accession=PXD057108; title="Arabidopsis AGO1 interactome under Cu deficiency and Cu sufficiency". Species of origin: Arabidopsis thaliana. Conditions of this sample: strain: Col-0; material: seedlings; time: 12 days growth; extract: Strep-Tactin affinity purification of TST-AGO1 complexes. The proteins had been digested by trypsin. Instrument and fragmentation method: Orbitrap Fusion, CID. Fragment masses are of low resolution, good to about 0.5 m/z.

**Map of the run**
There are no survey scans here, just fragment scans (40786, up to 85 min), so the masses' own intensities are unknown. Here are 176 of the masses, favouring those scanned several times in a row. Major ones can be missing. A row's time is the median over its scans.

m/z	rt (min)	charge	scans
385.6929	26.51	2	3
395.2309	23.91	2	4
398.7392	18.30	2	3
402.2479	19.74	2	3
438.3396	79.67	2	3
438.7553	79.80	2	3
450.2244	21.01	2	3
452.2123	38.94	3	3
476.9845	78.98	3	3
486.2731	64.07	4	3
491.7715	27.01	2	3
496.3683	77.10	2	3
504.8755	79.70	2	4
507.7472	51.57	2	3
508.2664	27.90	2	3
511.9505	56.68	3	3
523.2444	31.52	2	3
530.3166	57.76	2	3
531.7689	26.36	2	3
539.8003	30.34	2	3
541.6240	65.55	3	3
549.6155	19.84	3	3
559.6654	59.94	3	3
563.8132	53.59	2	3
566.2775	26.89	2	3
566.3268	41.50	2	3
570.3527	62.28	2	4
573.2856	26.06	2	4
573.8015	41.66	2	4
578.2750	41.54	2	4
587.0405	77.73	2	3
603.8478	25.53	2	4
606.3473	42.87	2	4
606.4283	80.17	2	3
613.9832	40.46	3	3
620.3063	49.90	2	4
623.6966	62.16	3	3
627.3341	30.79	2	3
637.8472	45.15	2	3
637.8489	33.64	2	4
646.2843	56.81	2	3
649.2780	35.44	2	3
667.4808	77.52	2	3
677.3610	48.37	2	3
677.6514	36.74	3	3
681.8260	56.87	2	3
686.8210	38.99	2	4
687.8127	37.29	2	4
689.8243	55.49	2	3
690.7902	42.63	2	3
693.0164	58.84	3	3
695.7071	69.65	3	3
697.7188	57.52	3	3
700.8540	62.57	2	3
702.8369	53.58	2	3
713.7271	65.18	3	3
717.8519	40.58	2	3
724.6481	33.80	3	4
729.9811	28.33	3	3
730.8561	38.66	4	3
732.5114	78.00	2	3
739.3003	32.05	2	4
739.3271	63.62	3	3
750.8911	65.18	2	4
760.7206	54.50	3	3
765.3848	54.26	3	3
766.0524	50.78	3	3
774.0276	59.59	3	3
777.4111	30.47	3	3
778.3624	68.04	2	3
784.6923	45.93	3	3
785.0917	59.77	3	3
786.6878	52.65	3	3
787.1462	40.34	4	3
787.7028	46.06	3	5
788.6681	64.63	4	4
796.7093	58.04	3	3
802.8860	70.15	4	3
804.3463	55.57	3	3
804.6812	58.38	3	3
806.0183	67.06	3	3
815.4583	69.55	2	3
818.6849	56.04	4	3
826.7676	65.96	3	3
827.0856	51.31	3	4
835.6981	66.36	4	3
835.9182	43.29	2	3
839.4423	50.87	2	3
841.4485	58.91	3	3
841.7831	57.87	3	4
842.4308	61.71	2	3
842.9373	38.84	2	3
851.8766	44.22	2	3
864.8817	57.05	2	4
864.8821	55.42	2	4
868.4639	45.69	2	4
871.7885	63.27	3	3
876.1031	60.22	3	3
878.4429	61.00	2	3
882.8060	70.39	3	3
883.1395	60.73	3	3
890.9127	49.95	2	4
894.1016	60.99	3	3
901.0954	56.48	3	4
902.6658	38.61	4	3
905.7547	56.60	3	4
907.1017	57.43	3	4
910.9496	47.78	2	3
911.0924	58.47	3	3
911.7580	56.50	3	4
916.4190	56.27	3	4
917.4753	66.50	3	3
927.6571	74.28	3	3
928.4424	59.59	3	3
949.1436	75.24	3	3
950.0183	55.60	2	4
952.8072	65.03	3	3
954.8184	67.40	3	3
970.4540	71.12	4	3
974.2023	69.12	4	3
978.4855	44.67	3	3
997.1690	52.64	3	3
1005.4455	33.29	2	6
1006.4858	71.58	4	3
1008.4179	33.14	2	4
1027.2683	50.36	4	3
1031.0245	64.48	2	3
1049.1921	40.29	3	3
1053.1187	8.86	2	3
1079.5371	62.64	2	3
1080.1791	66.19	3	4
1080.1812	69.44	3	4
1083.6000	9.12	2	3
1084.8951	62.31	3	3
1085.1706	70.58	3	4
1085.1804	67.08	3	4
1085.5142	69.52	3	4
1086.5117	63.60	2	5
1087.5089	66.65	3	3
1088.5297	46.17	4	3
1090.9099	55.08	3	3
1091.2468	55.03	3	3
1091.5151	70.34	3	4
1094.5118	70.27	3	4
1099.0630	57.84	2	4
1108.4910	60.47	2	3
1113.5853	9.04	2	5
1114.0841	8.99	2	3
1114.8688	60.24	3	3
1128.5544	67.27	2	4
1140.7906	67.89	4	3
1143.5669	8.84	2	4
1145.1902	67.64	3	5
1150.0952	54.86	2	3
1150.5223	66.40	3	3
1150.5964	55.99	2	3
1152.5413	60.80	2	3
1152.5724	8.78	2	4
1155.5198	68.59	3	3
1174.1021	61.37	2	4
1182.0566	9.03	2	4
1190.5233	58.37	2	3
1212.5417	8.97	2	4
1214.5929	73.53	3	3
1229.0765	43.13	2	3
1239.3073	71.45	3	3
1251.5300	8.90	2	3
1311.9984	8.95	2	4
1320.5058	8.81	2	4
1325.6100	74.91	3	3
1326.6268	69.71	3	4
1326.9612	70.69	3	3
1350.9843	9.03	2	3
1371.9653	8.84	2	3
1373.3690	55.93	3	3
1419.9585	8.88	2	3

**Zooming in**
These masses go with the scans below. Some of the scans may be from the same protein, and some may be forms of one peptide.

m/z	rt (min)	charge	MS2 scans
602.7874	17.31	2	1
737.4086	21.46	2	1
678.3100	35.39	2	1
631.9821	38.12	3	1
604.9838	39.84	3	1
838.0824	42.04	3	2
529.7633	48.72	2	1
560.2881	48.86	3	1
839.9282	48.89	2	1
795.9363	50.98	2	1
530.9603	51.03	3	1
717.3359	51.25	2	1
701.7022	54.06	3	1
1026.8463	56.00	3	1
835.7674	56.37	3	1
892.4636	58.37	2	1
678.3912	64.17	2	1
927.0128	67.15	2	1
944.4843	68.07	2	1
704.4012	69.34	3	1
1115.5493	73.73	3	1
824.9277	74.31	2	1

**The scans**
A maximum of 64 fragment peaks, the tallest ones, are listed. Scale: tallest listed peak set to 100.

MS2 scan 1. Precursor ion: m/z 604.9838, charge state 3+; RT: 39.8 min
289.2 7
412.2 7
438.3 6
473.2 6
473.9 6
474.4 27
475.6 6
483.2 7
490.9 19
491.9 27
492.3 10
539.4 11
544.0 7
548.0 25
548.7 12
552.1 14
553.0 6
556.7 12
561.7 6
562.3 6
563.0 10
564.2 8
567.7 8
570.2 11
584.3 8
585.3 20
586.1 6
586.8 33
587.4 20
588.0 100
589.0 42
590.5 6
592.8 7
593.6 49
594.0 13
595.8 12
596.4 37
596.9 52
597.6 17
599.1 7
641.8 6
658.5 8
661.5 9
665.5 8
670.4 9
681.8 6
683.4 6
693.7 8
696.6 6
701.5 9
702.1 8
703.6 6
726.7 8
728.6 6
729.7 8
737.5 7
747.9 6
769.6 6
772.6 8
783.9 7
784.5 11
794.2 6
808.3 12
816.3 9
Candidate sequences:
* LNLAANSGSGLNVQGQNR [90%]
Protein: Probable NOT transcription complex subunit VIP2 (VIP2, Q9FPW4)
Interpreted peaks: 474.4 y4 | 548.0 b12-H2O^2+ | 585.3 y5-NH3 | 490.9 b11-H2O^2+ | 661.5 b14-H2O^2+ | 701.5 y6 or y14^2+ | 670.4 b14^2+ | 289.2 y2

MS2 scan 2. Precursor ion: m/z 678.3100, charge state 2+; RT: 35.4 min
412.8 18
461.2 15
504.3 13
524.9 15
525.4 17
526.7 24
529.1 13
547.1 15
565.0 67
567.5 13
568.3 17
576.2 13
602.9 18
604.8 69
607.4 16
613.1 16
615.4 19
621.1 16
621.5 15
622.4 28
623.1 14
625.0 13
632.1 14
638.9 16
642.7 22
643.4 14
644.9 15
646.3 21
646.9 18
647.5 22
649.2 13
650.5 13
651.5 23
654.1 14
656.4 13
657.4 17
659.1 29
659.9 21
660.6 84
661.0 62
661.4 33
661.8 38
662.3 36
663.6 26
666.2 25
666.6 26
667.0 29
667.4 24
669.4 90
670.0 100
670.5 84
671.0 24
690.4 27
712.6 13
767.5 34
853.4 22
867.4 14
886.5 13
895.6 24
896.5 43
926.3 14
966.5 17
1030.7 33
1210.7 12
Candidate sequences: unidentified

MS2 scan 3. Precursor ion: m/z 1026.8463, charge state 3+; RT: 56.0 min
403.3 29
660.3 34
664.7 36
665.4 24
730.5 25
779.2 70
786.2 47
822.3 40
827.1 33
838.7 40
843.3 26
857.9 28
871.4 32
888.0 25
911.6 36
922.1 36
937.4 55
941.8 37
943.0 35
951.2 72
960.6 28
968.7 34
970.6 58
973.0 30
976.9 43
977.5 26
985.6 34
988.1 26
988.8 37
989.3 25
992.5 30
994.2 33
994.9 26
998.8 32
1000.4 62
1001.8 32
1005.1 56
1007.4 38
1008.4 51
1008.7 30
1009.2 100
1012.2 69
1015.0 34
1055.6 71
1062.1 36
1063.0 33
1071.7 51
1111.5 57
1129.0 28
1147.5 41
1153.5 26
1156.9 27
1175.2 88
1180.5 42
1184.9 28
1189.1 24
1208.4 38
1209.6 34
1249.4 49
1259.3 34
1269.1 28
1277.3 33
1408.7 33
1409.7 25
Candidate sequences:
* KFALVGIGAIGC(+57.02)SPNALAQGSEDGTTC(+57.02)VER [85%]
* KFALVGIGAIGC(+57.02)SPNALAQGSQDGTTC(+57.02)VER picked at isotope +1 [5%]
Protein: GDSL esterase/lipase At1g29660 (At1g29660, Q9C7N5) (or a close relative)
Interpreted peaks (first sequence): 779.2 b16^2+ | 970.6 b10 | 1111.5 y21^2+ | 937.4 y8 | 1071.7 b22^2+ | 822.3 y7 | 1007.4 b21^2+ | 1208.4 b25^2+ | 871.4 b18^2+ | 403.3 y3 | 1129.0 b23^2+ | 1153.5 y10

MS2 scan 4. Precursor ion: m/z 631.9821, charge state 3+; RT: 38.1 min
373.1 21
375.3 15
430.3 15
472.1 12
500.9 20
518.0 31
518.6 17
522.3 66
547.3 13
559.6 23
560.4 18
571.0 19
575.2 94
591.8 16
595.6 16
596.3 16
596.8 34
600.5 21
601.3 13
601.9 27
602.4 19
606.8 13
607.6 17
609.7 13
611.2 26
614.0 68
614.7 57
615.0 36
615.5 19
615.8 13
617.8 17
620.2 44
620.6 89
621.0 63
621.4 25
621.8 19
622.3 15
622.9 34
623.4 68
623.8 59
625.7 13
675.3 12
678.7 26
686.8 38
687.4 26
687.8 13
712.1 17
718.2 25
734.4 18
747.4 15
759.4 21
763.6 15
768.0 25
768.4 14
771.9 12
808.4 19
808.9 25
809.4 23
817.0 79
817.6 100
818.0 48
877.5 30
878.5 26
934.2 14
Candidate sequences:
* TC(+57.02)VDRINSANQIFNNK [99%]
Protein: GDSL esterase/lipase At1g29670 (At1g29670, Q9C7N4)
Interpreted peaks: 575.2 y10^2+ | 817.0 y14^2+ | 522.3 y4 | 686.8 b12^2+ | 518.0 y9^2+ | 877.5 y7 | 763.6 y6 | 375.3 y3

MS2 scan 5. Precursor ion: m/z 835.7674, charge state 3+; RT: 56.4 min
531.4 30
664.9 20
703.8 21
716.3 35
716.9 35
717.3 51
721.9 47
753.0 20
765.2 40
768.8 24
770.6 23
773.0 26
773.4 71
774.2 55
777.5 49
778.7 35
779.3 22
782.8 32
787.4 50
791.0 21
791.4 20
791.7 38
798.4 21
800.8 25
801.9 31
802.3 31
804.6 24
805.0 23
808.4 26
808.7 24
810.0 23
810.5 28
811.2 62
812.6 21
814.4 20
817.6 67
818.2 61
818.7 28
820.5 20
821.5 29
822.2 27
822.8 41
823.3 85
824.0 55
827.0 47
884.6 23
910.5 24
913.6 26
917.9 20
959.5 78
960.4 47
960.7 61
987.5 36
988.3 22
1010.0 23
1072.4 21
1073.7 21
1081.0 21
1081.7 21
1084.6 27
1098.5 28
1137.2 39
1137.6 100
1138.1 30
Candidate sequences: no peptide assigned

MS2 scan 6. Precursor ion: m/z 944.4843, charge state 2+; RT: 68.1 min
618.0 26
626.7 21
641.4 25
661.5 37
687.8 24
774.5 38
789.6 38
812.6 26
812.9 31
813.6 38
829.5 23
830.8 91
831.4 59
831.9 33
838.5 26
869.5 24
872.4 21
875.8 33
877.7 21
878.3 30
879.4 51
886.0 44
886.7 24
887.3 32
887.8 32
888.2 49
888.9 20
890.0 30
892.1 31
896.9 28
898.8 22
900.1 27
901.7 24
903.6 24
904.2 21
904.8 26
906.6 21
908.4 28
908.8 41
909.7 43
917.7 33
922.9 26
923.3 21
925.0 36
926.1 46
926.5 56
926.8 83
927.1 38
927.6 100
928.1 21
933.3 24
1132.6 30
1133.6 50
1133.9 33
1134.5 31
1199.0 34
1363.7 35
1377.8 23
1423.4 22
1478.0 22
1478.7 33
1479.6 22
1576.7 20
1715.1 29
Candidate sequences:
* VLVVDDDPTC(+57.02)LMILER [90%]
Protein: Two-component response regulator ARR1 (ARR1, Q940D0) (or a close relative)
Interpreted peaks: 774.5 y6 | 661.5 y5 | 1132.6 y9 | 838.5 y14^2+ | 641.4 b6 | 829.5 y14-H2O^2+ | 1576.7 y13

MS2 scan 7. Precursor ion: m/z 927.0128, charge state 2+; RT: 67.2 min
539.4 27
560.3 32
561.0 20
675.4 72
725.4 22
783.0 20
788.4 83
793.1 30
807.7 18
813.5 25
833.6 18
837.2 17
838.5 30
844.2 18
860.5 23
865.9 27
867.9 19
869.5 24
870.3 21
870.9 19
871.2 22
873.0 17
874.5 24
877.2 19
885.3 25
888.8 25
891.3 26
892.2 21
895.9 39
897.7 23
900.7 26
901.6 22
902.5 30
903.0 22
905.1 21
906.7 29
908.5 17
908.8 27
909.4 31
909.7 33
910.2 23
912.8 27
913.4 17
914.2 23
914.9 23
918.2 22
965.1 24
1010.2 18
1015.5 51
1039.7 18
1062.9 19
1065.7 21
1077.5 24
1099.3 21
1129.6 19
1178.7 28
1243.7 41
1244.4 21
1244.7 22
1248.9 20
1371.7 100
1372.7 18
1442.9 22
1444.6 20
Candidate sequences:
* LLLAAGADLNLLDAEGQR [99%]
Protein: Zinc finger CCCH domain-containing protein 30 (At2g41900, P93755)
Interpreted peaks: 1371.7 y13 | 788.4 y7 | 675.4 y6 | 1015.5 y9 | 1243.7 y11 | 560.3 y5 | 838.5 b9 | 1178.7 b12 | 539.4 b6 | 725.4 b8 | 918.2 p-H2O^2+ | 1065.7 b11 | 1372.7 y13 13C

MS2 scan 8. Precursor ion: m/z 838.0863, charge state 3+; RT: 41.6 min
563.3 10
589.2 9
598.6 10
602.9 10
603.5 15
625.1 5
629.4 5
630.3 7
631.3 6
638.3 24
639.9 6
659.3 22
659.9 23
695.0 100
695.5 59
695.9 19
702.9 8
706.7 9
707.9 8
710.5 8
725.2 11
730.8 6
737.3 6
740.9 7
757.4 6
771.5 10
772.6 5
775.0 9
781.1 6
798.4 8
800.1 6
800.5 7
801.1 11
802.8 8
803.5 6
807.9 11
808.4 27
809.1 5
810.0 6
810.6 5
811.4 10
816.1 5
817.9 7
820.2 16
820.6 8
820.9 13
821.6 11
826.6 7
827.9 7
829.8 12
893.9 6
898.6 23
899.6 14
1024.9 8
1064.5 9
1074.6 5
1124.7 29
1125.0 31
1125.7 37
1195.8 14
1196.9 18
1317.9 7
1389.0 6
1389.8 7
Candidate sequences:
* (+42.01)-AEEHKHDESVIAPEPAVEVVER [70%]
Protein: Reticulon-like protein B1 (RTNLB1, Q9SUR3), if the peptide is right
Interpreted peaks: 695.0 b12^2+ | 1125.0 y10 | 898.6 y8 | 659.3 b11^2+ | 1195.8 y11 | 899.6 y8 13C | 807.9 b14^2+ | 598.6 y11^2+ | 602.9 b10^2+ | 1317.9 b11

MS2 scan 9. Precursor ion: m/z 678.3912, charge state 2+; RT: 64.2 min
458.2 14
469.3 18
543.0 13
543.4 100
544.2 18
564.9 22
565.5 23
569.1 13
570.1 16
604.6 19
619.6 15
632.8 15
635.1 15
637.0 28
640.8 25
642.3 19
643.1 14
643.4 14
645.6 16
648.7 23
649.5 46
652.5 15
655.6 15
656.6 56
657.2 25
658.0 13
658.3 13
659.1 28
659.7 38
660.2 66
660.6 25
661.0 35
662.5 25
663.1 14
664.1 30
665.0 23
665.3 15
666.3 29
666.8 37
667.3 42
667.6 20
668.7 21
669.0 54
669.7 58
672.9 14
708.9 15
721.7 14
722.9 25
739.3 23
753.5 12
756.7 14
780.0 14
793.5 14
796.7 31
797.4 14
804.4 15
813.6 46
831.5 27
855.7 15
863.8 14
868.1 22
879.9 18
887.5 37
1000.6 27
Candidate sequences:
* ILELMNVPGLTR [99%]
Protein: Two-component response regulator ARR1 (ARR1, Q940D0)
Interpreted peaks: 543.4 y5 | 669.7 p-H2O^2+ | 813.6 b7 | 887.5 y8 | 1000.6 y9 | 565.5 y10^2+ | 642.3 y6 | 544.2 y5 13C | 469.3 b4 | 756.7 y7

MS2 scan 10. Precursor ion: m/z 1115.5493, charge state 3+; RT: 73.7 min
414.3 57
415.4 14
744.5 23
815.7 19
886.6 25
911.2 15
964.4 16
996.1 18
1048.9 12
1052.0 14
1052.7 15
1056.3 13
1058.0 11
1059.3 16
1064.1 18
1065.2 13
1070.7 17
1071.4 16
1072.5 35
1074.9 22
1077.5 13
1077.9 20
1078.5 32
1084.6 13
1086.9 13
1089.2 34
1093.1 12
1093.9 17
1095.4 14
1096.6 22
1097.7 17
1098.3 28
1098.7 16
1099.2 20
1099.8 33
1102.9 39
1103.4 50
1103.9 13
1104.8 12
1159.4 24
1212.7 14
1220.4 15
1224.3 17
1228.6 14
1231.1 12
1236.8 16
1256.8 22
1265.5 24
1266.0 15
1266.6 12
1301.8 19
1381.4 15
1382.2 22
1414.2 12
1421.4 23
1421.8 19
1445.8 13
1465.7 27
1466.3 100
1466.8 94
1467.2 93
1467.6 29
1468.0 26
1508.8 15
Candidate sequences:
* AHTFLGDPAQEDEIFPNMLLFAAAC(+57.02)GIPAAR picked at isotope +1 [45%]
* AHTFLGDPAQEDEIFPN(+0.98)MLLFAAAC(+57.02)GIPAAR [5%]
* AHTFLGDPAQ(+0.98)EDEIFPNMLLFAAAC(+57.02)GIPAAR [5%]
Protein: Acetolactate synthase, chloroplastic (ALS, P17597), if the peptide is right
Interpreted peaks (first sequence): 414.3 y4 | 1089.2 y20^2+ | 1465.7 b27^2+ | 886.6 y9 | 1265.5 b23^2+ | 744.5 y7 | 1301.8 y24^2+ | 1064.1 b19^2+ | 415.4 y4 13C

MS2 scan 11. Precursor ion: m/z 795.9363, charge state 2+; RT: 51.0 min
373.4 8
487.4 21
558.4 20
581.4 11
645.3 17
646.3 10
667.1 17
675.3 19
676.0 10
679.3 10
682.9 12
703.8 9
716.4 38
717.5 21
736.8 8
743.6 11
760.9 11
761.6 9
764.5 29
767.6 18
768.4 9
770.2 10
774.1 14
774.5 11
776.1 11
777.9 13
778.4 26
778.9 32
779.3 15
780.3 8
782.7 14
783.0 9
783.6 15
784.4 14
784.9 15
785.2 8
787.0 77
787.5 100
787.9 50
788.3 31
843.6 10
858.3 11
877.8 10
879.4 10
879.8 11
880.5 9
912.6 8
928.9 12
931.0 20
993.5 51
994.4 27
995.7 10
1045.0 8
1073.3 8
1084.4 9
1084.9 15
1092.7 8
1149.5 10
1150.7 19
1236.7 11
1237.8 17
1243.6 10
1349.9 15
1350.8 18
Candidate sequences:
* QILSGVNYASAAAGIR [99%]
Protein: GDSL esterase/lipase At1g29670 (At1g29670, Q9C7N4)
Interpreted peaks: 787.0 p-H2O^2+ | 993.5 y10 | 716.4 y8 | 994.4 y10 13C | 717.5 y8 13C | 487.4 y5 | 558.4 y6 | 675.3 y14^2+ | 645.3 y7 | 581.4 b6-NH3 | 858.3 b8-NH3 | 1236.7 y13 | 1149.5 y12 | 879.4 y9 | 1092.7 y11

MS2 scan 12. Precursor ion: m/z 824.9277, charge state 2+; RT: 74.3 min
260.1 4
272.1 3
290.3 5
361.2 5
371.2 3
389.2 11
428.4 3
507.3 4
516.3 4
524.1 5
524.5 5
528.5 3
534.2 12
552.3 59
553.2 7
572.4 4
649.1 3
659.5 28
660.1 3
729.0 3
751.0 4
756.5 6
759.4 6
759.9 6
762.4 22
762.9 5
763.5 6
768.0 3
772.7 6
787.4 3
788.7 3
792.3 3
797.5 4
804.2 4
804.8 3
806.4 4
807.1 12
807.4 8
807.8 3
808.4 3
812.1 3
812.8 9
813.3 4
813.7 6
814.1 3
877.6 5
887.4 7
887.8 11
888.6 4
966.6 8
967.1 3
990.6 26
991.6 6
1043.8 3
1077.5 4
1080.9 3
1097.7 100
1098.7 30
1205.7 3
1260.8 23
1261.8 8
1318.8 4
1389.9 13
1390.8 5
Candidate sequences:
* SSDVYPIDISQLAQL [99%]
Protein: GDSL esterase/lipase At1g29660 (At1g29660, Q9C7N5)
Interpreted peaks: 1097.7 y10 | 552.3 b5 | 1098.7 y10 13C | 659.5 y6 | 990.6 b9 | 1260.8 y11 | 762.4 b7 | 1389.9 b13 | 534.2 b5-H2O | 389.2 b4 | 1261.8 y11 13C | 553.2 b5 13C | 991.6 b9 13C | 361.2 a4 | 290.3 b3 | 877.6 b8 | 1390.8 b13 13C | 1318.8 b12 | 1077.5 b10 | 572.4 y5 | 371.2 b4-H2O | 1205.7 b11

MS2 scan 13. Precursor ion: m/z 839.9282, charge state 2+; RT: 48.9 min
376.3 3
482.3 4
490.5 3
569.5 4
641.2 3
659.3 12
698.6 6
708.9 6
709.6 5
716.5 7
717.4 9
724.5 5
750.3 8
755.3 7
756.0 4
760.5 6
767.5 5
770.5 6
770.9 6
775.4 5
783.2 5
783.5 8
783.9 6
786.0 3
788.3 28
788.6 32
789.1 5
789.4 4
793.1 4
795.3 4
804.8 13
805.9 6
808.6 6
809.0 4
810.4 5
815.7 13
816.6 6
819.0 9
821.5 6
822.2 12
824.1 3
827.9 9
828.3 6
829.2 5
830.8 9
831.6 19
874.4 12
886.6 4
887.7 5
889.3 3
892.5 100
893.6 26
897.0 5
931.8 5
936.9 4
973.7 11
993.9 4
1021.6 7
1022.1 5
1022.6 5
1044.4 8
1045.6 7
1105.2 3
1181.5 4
Candidate sequences:
* FTDSALASAVFSPTHK [90%]
Protein: Zinc finger CCCH domain-containing protein 30 (At2g41900, P93755)
Interpreted peaks: 815.7 y7 | 973.7 y9 | 716.5 y6 | 816.6 y7 13C | 775.4 b8-H2O | 482.3 y4 | 569.5 y5 | 886.6 y8

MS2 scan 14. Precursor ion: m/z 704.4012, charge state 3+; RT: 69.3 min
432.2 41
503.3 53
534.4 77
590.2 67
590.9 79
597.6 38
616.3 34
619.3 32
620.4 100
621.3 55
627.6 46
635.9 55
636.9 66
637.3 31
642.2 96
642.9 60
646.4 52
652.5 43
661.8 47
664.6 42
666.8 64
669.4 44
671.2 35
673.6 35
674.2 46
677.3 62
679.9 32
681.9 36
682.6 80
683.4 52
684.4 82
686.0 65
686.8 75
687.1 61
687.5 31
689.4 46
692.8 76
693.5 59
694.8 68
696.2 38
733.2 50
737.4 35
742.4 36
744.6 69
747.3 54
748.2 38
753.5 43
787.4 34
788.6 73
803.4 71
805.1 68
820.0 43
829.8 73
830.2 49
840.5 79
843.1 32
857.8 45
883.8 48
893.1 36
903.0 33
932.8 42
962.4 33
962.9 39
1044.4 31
Candidate sequences:
* IPEVHIPEEPILQLASGLR [85%]
Protein: Reticulon-like protein B1 (RTNLB1, Q9SUR3) (or a close relative)
Interpreted peaks: 684.4 b12^2+ | 840.5 b15^2+ | 534.4 y10^2+ | 744.6 y7 | 805.1 b14^2+ | 503.3 y5 | 689.4 b6 | 432.2 y4 | 616.3 y6

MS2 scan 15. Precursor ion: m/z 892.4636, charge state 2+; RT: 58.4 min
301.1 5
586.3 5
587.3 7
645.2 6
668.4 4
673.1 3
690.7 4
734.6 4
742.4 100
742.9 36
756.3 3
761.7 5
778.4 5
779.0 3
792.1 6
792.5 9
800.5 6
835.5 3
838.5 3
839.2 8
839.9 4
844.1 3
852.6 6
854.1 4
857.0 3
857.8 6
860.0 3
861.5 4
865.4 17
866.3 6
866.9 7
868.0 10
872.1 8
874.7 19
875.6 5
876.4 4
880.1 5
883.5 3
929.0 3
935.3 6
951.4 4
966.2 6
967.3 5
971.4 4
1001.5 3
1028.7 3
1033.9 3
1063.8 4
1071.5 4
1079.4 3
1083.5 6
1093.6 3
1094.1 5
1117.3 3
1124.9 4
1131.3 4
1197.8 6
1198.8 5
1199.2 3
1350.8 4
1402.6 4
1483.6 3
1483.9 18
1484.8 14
Candidate sequences:
* NSVPGMGISQLLGNSGPR [90%]
Protein: Probable NOT transcription complex subunit VIP2 (VIP2, Q9FPW4)
Interpreted peaks: 742.4 y15^2+ | 1483.9 y15 | 1484.8 y15 13C | 587.3 y6 | 1197.8 b12 | 792.1 y16^2+ | 586.3 b6 | 301.1 b3 | 971.4 b10 | 1350.8 b14-H2O | 1028.7 y10

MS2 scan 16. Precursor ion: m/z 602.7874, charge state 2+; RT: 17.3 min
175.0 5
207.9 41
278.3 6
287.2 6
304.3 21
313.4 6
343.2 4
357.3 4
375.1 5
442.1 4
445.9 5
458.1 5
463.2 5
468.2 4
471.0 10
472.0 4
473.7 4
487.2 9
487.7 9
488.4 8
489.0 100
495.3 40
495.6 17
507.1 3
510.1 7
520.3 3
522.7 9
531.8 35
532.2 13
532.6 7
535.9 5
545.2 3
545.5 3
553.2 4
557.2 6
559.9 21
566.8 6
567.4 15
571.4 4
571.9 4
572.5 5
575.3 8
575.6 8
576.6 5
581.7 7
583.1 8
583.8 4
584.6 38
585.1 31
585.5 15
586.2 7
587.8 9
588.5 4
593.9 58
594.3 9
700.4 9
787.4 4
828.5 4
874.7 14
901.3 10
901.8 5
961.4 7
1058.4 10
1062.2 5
Candidate sequences:
* AATSSSGEHVMK [99%]
Protein: Zinc finger CCCH domain-containing protein 30 (At2g41900, P93755)
Interpreted peaks: 593.9 p-H2O^2+ | 531.8 y10^2+ | 567.4 y11^2+ | 874.7 y8 | 1058.4 b11 | 522.7 y10-H2O^2+ | 487.2 b6-H2O | 700.4 y6 | 961.4 y9 | 313.4 b4-H2O | 278.3 y2 | 787.4 y7 | 828.5 b9

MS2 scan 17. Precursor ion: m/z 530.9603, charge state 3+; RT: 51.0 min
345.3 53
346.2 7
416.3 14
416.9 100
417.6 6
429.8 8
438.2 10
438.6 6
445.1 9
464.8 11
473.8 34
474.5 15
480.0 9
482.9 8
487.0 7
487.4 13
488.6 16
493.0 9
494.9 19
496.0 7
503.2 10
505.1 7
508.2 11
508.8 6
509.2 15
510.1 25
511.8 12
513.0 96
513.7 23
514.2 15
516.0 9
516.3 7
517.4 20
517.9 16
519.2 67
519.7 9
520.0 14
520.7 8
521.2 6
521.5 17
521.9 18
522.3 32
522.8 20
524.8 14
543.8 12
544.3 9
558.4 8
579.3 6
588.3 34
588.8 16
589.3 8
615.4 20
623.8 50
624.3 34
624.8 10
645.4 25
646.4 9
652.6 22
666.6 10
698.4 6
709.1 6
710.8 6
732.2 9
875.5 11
Same neutral mass as scan 11, at another charge and at about the same time. The peaks in common include that scan's y5, y6 and y7.
Candidate sequences:
* QILSGVNYASAAAGIR [90%]
Protein: GDSL esterase/lipase At1g29670 (At1g29670, Q9C7N4)
Interpreted peaks: 345.3 y3 | 623.8 b13^2+ | 473.8 b9^2+ | 588.3 b12^2+ | 645.4 y7 | 652.6 b14^2+ | 517.4 b10^2+ | 416.3 y4 | 487.4 y5 | 875.5 b8 | 438.2 b8^2+ | 732.2 y15^2+ | 646.4 y7 13C | 558.4 y6 | 698.4 y8-H2O | 709.1 b15^2+ | 579.3 b12-H2O^2+

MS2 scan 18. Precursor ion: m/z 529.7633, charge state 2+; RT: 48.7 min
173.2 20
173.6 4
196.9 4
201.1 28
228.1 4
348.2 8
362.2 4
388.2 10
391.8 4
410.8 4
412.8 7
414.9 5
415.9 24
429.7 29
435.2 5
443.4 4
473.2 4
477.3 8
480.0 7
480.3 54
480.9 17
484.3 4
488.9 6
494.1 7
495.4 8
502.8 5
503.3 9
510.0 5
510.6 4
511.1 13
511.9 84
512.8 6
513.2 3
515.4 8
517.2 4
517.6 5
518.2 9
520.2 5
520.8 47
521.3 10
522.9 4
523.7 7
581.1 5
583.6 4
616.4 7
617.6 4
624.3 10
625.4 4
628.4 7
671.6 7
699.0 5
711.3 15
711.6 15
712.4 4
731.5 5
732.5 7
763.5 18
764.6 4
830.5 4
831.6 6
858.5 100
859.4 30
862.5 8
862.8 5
Candidate sequences:
* SIFSFDNTK [98%]
Protein: Two-component response regulator ARR1 (ARR1, Q940D0)
Interpreted peaks: 858.5 y7 | 520.8 p-H2O^2+ | 859.4 y7 13C | 429.7 y7^2+ | 201.1 b2 | 173.2 a2 | 711.3 y6 | 624.3 y5 | 348.2 b3 | 435.2 b4 | 625.4 y5 13C | 362.2 y3

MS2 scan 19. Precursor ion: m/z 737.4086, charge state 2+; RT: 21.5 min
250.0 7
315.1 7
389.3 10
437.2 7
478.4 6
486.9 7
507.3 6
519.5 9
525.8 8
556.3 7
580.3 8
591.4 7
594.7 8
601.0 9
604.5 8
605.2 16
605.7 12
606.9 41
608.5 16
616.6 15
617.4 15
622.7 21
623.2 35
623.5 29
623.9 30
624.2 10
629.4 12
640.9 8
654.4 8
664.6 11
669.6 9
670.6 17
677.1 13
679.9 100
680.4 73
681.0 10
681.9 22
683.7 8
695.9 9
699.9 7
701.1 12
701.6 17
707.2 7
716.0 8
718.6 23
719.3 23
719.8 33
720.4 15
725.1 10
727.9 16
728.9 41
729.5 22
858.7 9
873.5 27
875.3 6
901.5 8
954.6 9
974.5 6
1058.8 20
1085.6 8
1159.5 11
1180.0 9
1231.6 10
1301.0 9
Candidate sequences:
* DKATGKEQNITIR [99%]
Protein: Heat shock 70 kDa protein 9, mitochondrial (HSP70-9, Q8GUM2)
Interpreted peaks: 679.9 y12^2+ | 873.5 y7 | 1058.8 y9 | 616.6 y5 | 389.3 y3 | 954.6 b9-H2O | 858.7 b8 | 1085.6 b10 | 315.1 b3 | 486.9 b9^2+

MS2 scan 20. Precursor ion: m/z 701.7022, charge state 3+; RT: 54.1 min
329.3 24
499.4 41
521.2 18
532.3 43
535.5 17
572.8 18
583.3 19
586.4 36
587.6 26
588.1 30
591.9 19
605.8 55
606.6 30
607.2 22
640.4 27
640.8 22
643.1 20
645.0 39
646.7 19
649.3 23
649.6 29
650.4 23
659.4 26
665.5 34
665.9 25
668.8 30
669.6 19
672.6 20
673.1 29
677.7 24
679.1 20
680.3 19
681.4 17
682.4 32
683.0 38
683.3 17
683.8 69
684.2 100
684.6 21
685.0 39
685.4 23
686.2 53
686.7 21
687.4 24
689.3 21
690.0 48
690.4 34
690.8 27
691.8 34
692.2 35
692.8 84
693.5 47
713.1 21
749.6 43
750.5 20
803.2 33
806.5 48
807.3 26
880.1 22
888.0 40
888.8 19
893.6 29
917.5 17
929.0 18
Candidate sequences:
* LDQGREDLIGLSGYSGLGPR [90%]
Protein: Pumilio homolog 4 (APUM4, Q9SS47)
Interpreted peaks: 605.8 b11^2+ | 806.5 y8 | 749.6 y7 | 532.3 y11^2+ | 499.4 y5 | 888.0 b17^2+ | 586.4 y6 | 803.2 b15^2+ | 649.6 b12^2+ | 893.6 y9 | 329.3 y3 | 750.5 y7 13C

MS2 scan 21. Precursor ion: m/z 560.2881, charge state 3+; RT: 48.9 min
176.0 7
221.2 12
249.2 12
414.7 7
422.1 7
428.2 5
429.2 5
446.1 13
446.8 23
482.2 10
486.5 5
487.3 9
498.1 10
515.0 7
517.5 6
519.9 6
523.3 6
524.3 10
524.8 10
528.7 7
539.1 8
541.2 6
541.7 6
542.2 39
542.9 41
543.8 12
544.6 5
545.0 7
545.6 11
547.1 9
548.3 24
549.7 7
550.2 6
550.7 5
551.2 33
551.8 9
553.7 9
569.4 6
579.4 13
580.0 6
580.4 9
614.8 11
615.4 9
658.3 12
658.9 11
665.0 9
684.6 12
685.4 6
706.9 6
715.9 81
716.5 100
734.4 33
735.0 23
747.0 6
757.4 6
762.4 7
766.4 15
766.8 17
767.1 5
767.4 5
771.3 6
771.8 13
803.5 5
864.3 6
Candidate sequences:
* FTDSALASAVFSPTHK [99%]
Protein: Zinc finger CCCH domain-containing protein 30 (At2g41900, P93755)
Interpreted peaks: 716.5 y6 | 715.9 y14^2+ | 766.4 y15^2+ | 579.4 y11^2+ | 249.2 b2 | 221.2 a2 | 658.3 y13^2+ | 614.8 y12^2+ | 482.2 y4 or b10^2+ | 487.3 y9^2+ | 569.4 y5 | 864.3 b9

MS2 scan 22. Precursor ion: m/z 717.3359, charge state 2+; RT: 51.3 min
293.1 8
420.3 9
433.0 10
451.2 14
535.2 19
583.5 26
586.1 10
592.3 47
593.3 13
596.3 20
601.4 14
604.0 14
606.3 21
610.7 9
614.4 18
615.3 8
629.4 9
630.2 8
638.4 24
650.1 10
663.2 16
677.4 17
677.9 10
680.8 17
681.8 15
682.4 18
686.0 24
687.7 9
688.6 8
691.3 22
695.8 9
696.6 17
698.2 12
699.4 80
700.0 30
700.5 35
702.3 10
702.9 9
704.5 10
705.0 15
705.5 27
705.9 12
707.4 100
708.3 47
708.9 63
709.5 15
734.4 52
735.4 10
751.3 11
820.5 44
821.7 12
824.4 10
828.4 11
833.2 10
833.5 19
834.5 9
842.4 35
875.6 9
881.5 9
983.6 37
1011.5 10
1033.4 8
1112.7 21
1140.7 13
Candidate sequences:
* GTYEYLDPNSFK [99%]
Protein: Probable NOT transcription complex subunit VIP2 (VIP2, Q9FPW4)
Interpreted peaks: 707.4 y6 | 592.3 y5 | 820.5 y7 | 983.6 y8 | 842.4 b7 | 638.4 y10^2+ | 1112.7 y9 | 596.3 b5-H2O | 614.4 b5 | 451.2 b4 | 593.3 y5 13C | 1140.7 b10 | 824.4 b7-H2O | 615.3 b5 13C

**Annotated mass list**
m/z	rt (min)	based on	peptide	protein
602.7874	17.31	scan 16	AATSSSGEHVMK	At2g41900
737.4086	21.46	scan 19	DKATGKEQNITIR	HSP70-9
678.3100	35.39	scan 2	unlabelled	-
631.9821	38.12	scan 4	TC(+57.02)VDRINSANQIFNNK	At1g29670
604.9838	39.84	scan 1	LNLAANSGSGLNVQGQNR	VIP2
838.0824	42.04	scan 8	(+42.01)-AEEHKHDESVIAPEPAVEVVER (uncertain)	RTNLB1, if the peptide is right
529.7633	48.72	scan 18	SIFSFDNTK	ARR1
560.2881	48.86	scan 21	FTDSALASAVFSPTHK	At2g41900
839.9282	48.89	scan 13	FTDSALASAVFSPTHK	At2g41900
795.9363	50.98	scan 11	QILSGVNYASAAAGIR	At1g29670
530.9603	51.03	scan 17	QILSGVNYASAAAGIR	At1g29670
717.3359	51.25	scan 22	GTYEYLDPNSFK	VIP2
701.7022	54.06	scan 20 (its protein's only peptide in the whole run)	LDQGREDLIGLSGYSGLGPR	APUM4 (rests on one peptide)
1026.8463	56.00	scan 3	KFALVGIGAIGC(+57.02)SPNALAQGSEDGTTC(+57.02)VER	At1g29660 (or a close relative)
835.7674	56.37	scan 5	unlabelled	-
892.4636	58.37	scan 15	NSVPGMGISQLLGNSGPR	VIP2
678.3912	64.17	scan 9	ILELMNVPGLTR	ARR1
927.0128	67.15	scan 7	LLLAAGADLNLLDAEGQR	At2g41900
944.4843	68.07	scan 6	VLVVDDDPTC(+57.02)LMILER	ARR1 (or a close relative)
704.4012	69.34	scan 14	IPEVHIPEEPILQLASGLR	RTNLB1 (or a close relative)
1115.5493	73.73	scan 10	AHTFLGDPAQEDEIFPNMLLFAAAC(+57.02)GIPAAR picked at isotope +1 (only a guess)	ALS, if the peptide is right
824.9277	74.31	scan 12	SSDVYPIDISQLAQL	At1g29660

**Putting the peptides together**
- Scans 1, 15 and 22: 3 peptides of Probable NOT transcription complex subunit VIP2 (VIP2, Q9FPW4). These scans cover residues 151-168, 200-217 and 580-591 of its 614 residues.
- Scans 3 and 12: 2 peptides of GDSL esterase/lipase At1g29660 (At1g29660, Q9C7N5). These scans cover residues 214-243 and 350-364 of its 364 residues. 1 of the peptides could also come from a close relative.
- Scans 4, 11 and 17: 2 peptides of GDSL esterase/lipase At1g29670 (At1g29670, Q9C7N4). These scans cover residues 101-116 and 238-253 of its 363 residues.
- Scans 6, 9 and 18: 3 peptides of Two-component response regulator ARR1 (ARR1, Q940D0). These scans cover residues 39-54, 267-278 and 371-379 of its 690 residues. 1 of the peptides could also come from a close relative.
- Scans 7, 13, 16 and 21: 3 peptides of Zinc finger CCCH domain-containing protein 30 (At2g41900, P93755). These scans cover residues 147-164, 499-514 and 674-685 of its 716 residues.